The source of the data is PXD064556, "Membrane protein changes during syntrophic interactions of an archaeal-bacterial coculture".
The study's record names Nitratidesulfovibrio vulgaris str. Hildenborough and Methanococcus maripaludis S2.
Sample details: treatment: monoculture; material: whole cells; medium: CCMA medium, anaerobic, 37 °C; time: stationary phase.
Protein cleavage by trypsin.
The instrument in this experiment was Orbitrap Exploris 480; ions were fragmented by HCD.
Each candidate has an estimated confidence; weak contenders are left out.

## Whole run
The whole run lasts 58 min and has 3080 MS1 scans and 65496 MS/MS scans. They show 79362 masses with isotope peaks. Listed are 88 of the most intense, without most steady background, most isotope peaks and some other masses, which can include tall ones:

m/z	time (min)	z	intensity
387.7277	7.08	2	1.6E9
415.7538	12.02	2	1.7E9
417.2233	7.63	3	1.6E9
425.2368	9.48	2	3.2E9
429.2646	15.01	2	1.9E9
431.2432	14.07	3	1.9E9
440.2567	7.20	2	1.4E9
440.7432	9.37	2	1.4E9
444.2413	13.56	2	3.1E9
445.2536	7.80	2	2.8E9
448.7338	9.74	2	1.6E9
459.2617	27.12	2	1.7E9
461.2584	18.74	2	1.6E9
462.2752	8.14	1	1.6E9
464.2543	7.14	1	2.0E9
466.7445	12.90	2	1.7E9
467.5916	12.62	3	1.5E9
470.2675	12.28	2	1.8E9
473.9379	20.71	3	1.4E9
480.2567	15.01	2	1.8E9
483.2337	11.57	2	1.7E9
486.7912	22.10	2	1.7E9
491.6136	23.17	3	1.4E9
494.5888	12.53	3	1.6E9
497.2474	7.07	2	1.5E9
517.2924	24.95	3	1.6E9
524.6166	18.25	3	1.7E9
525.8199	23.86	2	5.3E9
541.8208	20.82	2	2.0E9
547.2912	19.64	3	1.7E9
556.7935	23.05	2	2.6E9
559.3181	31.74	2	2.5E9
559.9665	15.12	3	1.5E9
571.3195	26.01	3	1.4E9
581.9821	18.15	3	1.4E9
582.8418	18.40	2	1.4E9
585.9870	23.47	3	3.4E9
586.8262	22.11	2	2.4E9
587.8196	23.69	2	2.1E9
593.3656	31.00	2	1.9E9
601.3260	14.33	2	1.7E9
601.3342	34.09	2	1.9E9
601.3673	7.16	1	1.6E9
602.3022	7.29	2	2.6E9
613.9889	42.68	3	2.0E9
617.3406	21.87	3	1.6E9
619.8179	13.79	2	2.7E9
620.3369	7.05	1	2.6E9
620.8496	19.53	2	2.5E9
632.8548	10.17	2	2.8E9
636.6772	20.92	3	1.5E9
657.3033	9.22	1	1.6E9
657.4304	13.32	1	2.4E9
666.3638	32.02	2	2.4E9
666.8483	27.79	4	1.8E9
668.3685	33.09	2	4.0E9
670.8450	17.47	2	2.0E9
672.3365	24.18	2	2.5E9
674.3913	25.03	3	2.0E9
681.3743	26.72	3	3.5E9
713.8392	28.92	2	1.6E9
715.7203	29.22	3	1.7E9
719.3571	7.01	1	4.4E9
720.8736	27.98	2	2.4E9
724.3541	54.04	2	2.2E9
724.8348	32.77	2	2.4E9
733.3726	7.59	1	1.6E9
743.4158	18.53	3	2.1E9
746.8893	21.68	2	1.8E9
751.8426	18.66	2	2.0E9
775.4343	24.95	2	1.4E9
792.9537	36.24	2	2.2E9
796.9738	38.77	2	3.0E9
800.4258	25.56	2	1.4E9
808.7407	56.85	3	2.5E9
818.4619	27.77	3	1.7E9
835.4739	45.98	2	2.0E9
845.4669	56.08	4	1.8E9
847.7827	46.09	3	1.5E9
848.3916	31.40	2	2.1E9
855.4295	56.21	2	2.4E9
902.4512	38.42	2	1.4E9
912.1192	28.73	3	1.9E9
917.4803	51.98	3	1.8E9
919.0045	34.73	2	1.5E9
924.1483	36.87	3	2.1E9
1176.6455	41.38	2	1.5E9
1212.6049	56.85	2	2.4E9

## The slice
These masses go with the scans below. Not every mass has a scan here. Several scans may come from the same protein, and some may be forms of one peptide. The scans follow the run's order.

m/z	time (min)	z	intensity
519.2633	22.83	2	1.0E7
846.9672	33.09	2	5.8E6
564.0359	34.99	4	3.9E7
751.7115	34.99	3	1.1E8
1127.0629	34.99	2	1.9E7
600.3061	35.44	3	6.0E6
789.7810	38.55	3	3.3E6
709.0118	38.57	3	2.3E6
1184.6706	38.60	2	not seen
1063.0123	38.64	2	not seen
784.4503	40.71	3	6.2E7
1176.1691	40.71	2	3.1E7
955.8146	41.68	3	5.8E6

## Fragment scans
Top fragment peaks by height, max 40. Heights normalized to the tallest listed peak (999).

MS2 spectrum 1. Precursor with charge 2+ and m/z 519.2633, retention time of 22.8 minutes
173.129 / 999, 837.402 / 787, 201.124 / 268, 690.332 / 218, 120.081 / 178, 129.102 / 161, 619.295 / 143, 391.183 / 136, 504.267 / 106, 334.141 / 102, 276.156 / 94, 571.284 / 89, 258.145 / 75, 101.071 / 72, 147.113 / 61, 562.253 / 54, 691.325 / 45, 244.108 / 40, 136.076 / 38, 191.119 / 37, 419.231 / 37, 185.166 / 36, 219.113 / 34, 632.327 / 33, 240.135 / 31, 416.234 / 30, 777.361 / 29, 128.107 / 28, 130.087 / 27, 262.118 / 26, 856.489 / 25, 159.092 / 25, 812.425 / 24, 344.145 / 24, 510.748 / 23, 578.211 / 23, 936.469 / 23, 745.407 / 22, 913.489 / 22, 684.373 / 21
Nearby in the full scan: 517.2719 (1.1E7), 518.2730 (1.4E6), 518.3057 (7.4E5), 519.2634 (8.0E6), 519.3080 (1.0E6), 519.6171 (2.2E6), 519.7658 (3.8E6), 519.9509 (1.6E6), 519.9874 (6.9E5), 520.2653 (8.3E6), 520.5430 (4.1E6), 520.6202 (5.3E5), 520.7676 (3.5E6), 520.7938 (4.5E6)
Peaks accounted for: a2 at 173.13 | y7 at 837.40 | b2 at 201.12 | y6 at 690.33 | Imm-F at 120.08 | y1-H2O at 129.10 | y5 at 619.30 | y3 at 391.18 | y4 at 504.27 | int. FAD at 334.14 | y2 at 276.16 | y2-H2O at 258.15 | y1 at 147.11 | int. FA-CO at 191.12 | b4 at 419.23 | int. FA at 219.11 | y1-NH3 at 130.09 | int. DID at 344.15 | prec-NH3^2 at 510.75 | y8 at 936.47
Leading candidate: TVFADIDEK, 99%
Source protein: DegT/DnrJ/EryC1/StrS aminotransferase (aspB-like1, Q6M0C0)
Probably co-isolated: RLEGDLQIEEVGAK [z=3] - b5 at 571.28 | y6 at 632.33 | b6 at 684.37 | y7 at 745.41 | b7 at 812.43

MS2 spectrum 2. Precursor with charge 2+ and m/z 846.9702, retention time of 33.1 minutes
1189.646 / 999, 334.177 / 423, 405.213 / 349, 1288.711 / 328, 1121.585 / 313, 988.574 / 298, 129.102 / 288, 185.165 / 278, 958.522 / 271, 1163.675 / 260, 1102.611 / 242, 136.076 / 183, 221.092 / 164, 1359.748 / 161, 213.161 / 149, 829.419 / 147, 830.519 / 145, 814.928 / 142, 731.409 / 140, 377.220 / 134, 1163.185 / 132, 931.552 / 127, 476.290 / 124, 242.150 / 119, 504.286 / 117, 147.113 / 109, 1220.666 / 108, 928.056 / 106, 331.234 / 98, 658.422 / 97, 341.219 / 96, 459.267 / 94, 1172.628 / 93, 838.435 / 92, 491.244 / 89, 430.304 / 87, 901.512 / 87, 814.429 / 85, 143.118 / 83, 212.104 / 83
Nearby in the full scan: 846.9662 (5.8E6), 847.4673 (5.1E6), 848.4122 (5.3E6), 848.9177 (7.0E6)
Peaks accounted for: y12 at 1189.65 | b3 at 334.18 | b4 at 405.21 | y13 at 1288.71 | y10 at 988.57 | y1-H2O at 129.10 | y11 at 1102.61 | Imm-Y at 136.08 | b2 at 221.09 | y14 at 1359.75 | a4 at 377.22 | y9 at 931.55 | a5 at 476.29 | int. GLA at 242.15 | b5 at 504.29 | y1 at 147.11 | y3 at 331.23 | y6 at 658.42 | int. GLAV at 341.22 | y12-NH3 at 1172.63 | y4 at 430.30
Leading candidate: YGLAVSNGTTALDVALK, 99%
Source protein: DegT/DnrJ/EryC1/StrS aminotransferase (aspB-like1, Q6M0C0)

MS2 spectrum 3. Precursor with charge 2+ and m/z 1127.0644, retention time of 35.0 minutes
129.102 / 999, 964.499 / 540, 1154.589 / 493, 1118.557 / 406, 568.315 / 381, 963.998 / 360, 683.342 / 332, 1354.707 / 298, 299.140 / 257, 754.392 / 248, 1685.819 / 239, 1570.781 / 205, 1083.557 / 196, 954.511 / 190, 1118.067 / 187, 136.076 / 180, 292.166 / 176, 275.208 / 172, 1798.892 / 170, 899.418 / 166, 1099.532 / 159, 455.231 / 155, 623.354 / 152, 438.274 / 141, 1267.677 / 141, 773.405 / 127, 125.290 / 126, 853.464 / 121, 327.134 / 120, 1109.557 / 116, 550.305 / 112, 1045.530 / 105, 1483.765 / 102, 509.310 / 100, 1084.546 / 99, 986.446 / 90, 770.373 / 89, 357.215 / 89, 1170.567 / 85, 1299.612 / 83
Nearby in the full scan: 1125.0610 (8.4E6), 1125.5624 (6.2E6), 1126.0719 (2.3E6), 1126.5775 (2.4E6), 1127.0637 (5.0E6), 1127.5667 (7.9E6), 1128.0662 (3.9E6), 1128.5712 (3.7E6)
Peaks accounted for: y1-H2O at 129.10 | y17^2 M+1 at 964.50 | y10 at 1154.59 | prec-NH3^2 at 1118.56 | b4 at 568.32 | y17^2 at 964.00 | b5 at 683.34 | y12 at 1354.71 | a2 at 299.14 | y6 at 754.39 | y15 at 1685.82 | y14 at 1570.78 | y9 at 1083.56 | y8 at 954.51 | prec-H2O^2 at 1118.07 | Imm-Y at 136.08 | int. YK at 292.17 | y2 at 275.21 | y16 at 1798.89 | b7 at 899.42 | b9 at 1099.53 | b3 at 455.23 | y5 at 623.35 | y3 at 438.27 | y11 at 1267.68 | y7 at 853.46 | b2 at 327.13 | b4-H2O at 550.31 | y18^2 at 1045.53 | y4 at 509.31 | b8 at 986.45 | b6 at 770.37 | int. KLD at 357.22 | b10 at 1170.57 | b11 at 1299.61
Leading candidate: YYKLDSESIAETVMNAYKK, 99%
Source protein: Transketoloase, C terminal half (MMP1113, Q6LY78)

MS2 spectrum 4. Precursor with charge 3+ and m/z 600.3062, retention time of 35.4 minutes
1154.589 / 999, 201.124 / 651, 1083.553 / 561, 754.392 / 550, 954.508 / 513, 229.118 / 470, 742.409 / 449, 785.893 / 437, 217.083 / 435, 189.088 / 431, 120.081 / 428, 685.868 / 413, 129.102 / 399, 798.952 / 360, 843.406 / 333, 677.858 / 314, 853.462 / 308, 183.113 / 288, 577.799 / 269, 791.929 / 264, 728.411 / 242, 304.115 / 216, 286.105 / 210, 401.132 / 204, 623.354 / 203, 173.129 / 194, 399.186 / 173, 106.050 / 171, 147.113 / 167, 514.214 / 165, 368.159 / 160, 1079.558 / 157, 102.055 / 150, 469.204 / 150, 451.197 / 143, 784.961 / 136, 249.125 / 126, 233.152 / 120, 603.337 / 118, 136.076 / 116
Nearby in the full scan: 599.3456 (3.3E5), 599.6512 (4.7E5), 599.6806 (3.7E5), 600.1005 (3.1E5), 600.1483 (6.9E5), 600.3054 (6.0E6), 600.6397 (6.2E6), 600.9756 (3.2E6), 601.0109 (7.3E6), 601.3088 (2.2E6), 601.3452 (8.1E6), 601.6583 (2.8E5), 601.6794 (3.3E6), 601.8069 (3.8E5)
Against scan 3, the neutral mass is about 454.22 Da lighter. Recurring here: scan 3's y5, y6, y7, y8, y9 and y10. Moved by the same mass: scan 3's b5 to 229.12 (b2 here).
Peaks accounted for: y10 at 1154.59 | a2 at 201.12 | y9 at 1083.55 | y6 at 754.39 | y8 at 954.51 | b2 at 229.12 | y14^2 at 785.89 | int. SE at 217.08 | int. SE-CO at 189.09 | y1-H2O at 129.10 | y15^2 at 843.41 | y12^2 at 677.86 | y7 at 853.46 | y10^2 at 577.80 | int. SES at 304.12 | int. SES-H2O at 286.11 | y5 at 623.35 | y1 at 147.11 | b5-H2O at 514.21 | Imm-E at 102.06 | Imm-Y at 136.08
Leading candidate: LDSESIAETVMNAYKK, 99%
Source protein: Transketoloase, C terminal half (MMP1113, Q6LY78)

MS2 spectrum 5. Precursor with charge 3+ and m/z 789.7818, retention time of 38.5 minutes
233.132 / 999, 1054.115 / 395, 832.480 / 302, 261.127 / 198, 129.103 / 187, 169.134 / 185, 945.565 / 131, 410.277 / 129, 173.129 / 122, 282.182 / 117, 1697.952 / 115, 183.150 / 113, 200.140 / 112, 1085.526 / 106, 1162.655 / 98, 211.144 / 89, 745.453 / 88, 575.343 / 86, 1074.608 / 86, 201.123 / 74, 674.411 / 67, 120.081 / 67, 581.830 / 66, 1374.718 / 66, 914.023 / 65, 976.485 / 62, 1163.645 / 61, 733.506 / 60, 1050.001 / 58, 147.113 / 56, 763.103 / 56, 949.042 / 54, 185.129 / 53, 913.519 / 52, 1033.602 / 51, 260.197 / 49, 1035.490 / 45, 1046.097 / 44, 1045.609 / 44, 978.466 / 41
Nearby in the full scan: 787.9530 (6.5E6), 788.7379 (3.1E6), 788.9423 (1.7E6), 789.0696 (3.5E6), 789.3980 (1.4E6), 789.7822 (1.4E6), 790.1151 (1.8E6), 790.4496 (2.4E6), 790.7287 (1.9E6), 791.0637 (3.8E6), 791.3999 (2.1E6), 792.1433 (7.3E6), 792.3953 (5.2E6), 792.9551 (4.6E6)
Peaks accounted for: a2 at 233.13 | y20^2 at 1054.12 | y8 at 832.48 | b2 at 261.13 | y1-H2O at 129.10 | y9 at 945.57 | int. PIAK at 410.28 | int. IS-CO at 173.13 | int. PIA at 282.18 | y16 at 1697.95 | int. IP-CO at 183.15 | int. AK at 200.14 | int. IP at 211.14 | y7 at 745.45 | y5 at 575.34 | y10 at 1074.61 | int. IS at 201.12 | y6 at 674.41 | y13 at 1374.72 | y17^2 M+1 at 914.02 | y1 at 147.11 | y18^2 at 949.04 | int. IA at 185.13 | y17^2 at 913.52 | y2 at 260.20
Leading candidate: M(+15.99)IPIAKPILGNEEISAVTDVLK, 99%
Source protein: DegT/DnrJ/EryC1/StrS aminotransferase (aspB-like1, Q6M0C0)

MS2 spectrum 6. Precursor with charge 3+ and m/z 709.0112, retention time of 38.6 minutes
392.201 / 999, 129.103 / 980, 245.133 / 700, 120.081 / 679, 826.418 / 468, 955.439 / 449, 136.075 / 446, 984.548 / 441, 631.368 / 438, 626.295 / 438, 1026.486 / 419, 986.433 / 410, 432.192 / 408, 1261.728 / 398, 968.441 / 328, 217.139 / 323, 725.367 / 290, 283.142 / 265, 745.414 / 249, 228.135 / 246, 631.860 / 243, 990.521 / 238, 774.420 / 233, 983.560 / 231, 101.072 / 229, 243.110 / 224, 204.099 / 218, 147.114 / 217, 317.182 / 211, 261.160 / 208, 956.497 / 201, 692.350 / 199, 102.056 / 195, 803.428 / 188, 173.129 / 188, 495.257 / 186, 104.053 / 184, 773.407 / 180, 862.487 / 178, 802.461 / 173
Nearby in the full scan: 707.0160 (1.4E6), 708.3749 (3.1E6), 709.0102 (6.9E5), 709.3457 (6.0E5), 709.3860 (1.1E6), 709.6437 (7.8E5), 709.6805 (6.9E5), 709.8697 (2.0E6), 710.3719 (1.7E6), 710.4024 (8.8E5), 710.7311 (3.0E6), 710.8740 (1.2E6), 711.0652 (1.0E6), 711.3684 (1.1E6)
Against scan 3, the neutral mass is about 128.10 Da lighter. The peaks in common include that scan's b8. Shifted by that mass: that scan's y5 to 495.26 (y4 here), y6 to 626.30 (y5 here), y7 to 725.37 (y6 here), y8 to 826.42 (y7 here), y9 to 955.44 (y8 here).
Peaks accounted for: y1-H2O at 129.10 | y7 at 826.42 | y8 at 955.44 | Imm-Y at 136.08 | y5 at 626.30 | y9 at 1026.49 | b8 at 986.43 | b8-H2O at 968.44 | y6 at 725.37 | y1 at 147.11 | Imm-E at 102.06 | y4 at 495.26 | Imm-M at 104.05
Leading candidate: YYKLDSESIAETVMNAYK, 90%
Source protein: Transketoloase, C terminal half (MMP1113, Q6LY78)

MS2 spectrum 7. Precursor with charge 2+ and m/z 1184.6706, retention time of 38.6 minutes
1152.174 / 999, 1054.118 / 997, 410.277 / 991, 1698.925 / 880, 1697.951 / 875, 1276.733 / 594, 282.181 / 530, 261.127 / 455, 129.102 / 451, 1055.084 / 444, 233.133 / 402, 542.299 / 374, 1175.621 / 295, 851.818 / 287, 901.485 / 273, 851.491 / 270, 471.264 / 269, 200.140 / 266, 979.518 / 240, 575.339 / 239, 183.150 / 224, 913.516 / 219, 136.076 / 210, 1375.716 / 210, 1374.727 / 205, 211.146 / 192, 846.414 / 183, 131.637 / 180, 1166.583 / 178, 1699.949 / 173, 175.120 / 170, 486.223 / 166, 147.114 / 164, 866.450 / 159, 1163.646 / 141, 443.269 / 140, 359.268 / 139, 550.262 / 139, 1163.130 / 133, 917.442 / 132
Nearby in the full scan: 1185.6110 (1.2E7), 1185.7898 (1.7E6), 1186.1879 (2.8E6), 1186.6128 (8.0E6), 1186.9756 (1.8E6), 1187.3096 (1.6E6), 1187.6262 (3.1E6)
Peaks accounted for: prec-CH4SO^2 at 1152.17 | y20^2 at 1054.12 | int. PIAK at 410.28 | y16 at 1697.95 | int. PIA at 282.18 | b2 at 261.13 | y1-H2O at 129.10 | a2 at 233.13 | b5 at 542.30 | b4 at 471.26 | y5 at 575.34 | y17^2 at 913.52 | y13 at 1374.73 | int. NEEI at 486.22 | y1 at 147.11 | a4 at 443.27 | y3 at 359.27
Leading candidate: M(+15.99)IPIAKPILGNEEISAVTDVLK as its M+1 isotope, 90%
Source protein: DegT/DnrJ/EryC1/StrS aminotransferase (aspB-like1, Q6M0C0)

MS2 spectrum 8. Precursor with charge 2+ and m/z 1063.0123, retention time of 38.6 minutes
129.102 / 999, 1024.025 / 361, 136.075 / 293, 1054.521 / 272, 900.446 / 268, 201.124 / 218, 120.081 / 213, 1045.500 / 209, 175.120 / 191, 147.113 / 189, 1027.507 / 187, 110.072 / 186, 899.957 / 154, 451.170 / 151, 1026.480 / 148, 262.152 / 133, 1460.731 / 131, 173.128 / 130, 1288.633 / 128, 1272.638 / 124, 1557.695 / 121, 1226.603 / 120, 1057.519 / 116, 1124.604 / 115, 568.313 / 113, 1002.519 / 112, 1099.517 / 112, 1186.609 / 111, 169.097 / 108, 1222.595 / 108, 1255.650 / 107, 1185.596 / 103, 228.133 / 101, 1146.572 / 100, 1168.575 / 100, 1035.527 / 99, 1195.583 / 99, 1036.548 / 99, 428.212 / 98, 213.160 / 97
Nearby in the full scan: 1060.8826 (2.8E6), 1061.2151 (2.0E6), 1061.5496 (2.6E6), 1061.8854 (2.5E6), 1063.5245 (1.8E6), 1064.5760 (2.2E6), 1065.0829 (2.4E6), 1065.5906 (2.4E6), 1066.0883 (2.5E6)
Compared with scan 3, the neutral mass is about 128.10 Da lighter. The peaks in common include scan 3's b4 and b9. Moved by the same mass, divided by the ion's charge: that scan's y10 to 1026.48 (y9 here), y12 to 1226.60 (y11 here), y15 to 1557.70 (y14 here), y17^2 to 899.96 (y16^2 here).
Peaks accounted for: y1-H2O at 129.10 | Imm-Y at 136.08 | y1 at 147.11 | y16^2 at 899.96 | y9 at 1026.48 | y14 at 1557.70 | y11 at 1226.60 | b4 at 568.31 | b9 at 1099.52
Leading candidate: YYKLDSESIAETVMNAYK, 90%
Source protein: Transketoloase, C terminal half (MMP1113, Q6LY78)

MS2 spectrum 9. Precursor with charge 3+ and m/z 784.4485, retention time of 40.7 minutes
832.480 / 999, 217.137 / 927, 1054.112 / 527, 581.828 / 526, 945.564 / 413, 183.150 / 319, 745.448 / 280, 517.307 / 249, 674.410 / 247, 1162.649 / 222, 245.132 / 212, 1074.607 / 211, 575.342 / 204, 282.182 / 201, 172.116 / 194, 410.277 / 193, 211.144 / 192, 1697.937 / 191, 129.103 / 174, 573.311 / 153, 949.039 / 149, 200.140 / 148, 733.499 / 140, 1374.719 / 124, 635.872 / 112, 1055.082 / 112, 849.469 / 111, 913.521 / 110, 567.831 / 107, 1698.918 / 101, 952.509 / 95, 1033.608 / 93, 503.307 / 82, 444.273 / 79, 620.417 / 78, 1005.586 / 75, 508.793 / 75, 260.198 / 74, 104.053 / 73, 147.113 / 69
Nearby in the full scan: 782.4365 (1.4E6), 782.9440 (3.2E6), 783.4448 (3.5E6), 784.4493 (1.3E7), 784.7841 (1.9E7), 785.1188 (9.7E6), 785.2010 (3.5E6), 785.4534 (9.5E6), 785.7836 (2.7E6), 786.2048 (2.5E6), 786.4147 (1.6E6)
Compared with scan 5, this peptide measures about 16.00 Da lighter. Recurring here: scan 5's y8, y9, y10, y13, y16, y17^2, y18^2 and y20^2. Shifted by that mass: that scan's b2 to 245.13.
Peaks accounted for: y8 at 832.48 | a2 at 217.14 | y20^2 at 1054.11 | y9 at 945.56 | int. IP-CO at 183.15 | y7 at 745.45 | y6 at 674.41 | b2 at 245.13 | y10 at 1074.61 | y5 at 575.34 | int. PIA at 282.18 | int. PIAK at 410.28 | int. IP at 211.14 | y16 at 1697.94 | y1-H2O at 129.10 | y18^2 at 949.04 | int. AK at 200.14 | y13 at 1374.72 | y16^2 at 849.47 | y17^2 at 913.52 | int. PIAKPI at 620.42 | y19^2 at 1005.59 | y2 at 260.20 | Imm-M at 104.05 | y1 at 147.11
Leading candidate: MIPIAKPILGNEEISAVTDVLK, 99%
Source protein: DegT/DnrJ/EryC1/StrS aminotransferase (aspB-like1, Q6M0C0)

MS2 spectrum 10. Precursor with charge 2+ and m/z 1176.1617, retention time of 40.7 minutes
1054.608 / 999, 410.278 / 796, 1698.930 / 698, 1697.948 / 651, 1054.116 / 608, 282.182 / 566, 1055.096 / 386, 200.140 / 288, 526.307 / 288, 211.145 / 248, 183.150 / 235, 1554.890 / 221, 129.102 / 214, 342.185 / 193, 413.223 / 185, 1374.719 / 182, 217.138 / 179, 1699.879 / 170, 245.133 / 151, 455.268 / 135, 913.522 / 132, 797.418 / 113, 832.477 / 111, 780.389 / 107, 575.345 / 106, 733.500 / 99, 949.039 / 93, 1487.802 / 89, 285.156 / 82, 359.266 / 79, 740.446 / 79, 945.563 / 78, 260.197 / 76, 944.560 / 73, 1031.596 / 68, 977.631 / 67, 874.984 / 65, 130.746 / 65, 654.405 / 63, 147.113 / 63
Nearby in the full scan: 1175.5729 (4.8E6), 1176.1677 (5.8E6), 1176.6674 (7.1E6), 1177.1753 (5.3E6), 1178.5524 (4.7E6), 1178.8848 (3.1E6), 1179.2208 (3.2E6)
The same neutral mass as scan 9, at another charge and at about the same time. Shared peaks include that scan's y5, y8, y9, y13, y16, y17^2, y18^2 and y20^2.
Peaks accounted for: int. PIAK at 410.28 | y16 at 1697.95 | y20^2 at 1054.12 | int. PIA at 282.18 | b5 at 526.31 | y1-H2O at 129.10 | b3 at 342.19 | y13 at 1374.72 | a2 at 217.14 | b2 at 245.13 | b4 at 455.27 | y17^2 at 913.52 | y8 at 832.48 | y5 at 575.35 | y18^2 at 949.04 | y14 at 1487.80 | int. LGN at 285.16 | y3 at 359.27 | y9 at 945.56 | y2 at 260.20 | b9 at 977.63 | b6 at 654.41 | y1 at 147.11
Leading candidate: MIPIAKPILGNEEISAVTDVLK, 90%
Source protein: DegT/DnrJ/EryC1/StrS aminotransferase (aspB-like1, Q6M0C0)

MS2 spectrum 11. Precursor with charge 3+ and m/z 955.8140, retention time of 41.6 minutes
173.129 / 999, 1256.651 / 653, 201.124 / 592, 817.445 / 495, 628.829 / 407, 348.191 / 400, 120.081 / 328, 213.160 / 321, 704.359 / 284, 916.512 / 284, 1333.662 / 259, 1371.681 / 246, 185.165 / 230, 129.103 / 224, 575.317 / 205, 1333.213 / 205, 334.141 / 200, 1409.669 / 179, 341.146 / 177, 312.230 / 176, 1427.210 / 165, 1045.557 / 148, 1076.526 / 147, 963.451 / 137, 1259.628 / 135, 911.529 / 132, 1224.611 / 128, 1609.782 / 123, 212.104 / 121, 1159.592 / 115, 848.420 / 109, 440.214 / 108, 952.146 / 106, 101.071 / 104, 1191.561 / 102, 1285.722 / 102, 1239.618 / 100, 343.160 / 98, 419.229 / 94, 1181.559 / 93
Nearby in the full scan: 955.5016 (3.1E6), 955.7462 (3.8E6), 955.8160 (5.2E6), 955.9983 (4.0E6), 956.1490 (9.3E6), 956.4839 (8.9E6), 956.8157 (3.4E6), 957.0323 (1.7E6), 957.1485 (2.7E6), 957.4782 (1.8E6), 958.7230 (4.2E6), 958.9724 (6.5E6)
Peaks accounted for: a2 at 173.13 | y11 at 1256.65 | b2 at 201.12 | y7 at 817.45 | y11^2 at 628.83 | b3 at 348.19 | Imm-F at 120.08 | int. VL at 213.16 | y6 at 704.36 | y8 at 916.51 | y12 at 1371.68 | int. VL-CO at 185.17 | y1-H2O at 129.10 | y5 at 575.32 | int. FAD at 334.14 | int. PNE at 341.15 | y9 at 1045.56 | b22^2 at 1259.63 | b14 at 1609.78 | int. PN at 212.10 | y10 at 1159.59 | int. NIDP at 440.21 | y11-NH3 at 1239.62 | int. NID at 343.16 | b4 at 419.23
Leading candidate: TVFADIDEKTFNIDPNEVLENINSK, 99%
Source protein: DegT/DnrJ/EryC1/StrS aminotransferase (aspB-like1, Q6M0C0)

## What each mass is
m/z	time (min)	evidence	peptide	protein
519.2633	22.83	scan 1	TVFADIDEK	aspB-like1
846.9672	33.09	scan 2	YGLAVSNGTTALDVALK	aspB-like1
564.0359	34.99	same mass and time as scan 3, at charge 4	YYKLDSESIAETVMNAYKK	Transketoloase, C terminal half (Q6LY78)
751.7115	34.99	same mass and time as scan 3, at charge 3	YYKLDSESIAETVMNAYKK	Transketoloase, C terminal half (Q6LY78)
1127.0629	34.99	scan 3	YYKLDSESIAETVMNAYKK	Transketoloase, C terminal half (Q6LY78)
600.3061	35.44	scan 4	LDSESIAETVMNAYKK	Transketoloase, C terminal half (Q6LY78)
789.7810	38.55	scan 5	M(+15.99)IPIAKPILGNEEISAVTDVLK	aspB-like1
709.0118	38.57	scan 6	YYKLDSESIAETVMNAYK	Transketoloase, C terminal half (Q6LY78)
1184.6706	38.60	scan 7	M(+15.99)IPIAKPILGNEEISAVTDVLK as its M+1 isotope	aspB-like1
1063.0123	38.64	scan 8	YYKLDSESIAETVMNAYK	Transketoloase, C terminal half (Q6LY78)
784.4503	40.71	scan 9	MIPIAKPILGNEEISAVTDVLK	aspB-like1
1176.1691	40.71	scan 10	MIPIAKPILGNEEISAVTDVLK	aspB-like1
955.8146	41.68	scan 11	TVFADIDEKTFNIDPNEVLENINSK	aspB-like1

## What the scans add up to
- Scans 1, 2, 5, 7, 9, 10 and 11: 4 peptides of DegT/DnrJ/EryC1/StrS aminotransferase (aspB-like1, Q6M0C0). These scans cover residues 1-22, 47-63 and 94-118 of its 367 residues.
- Scans 3, 4, 6 and 8: 3 peptides of Transketoloase, C terminal half (MMP1113, Q6LY78). These scans cover residues 294-312 of its 312 residues.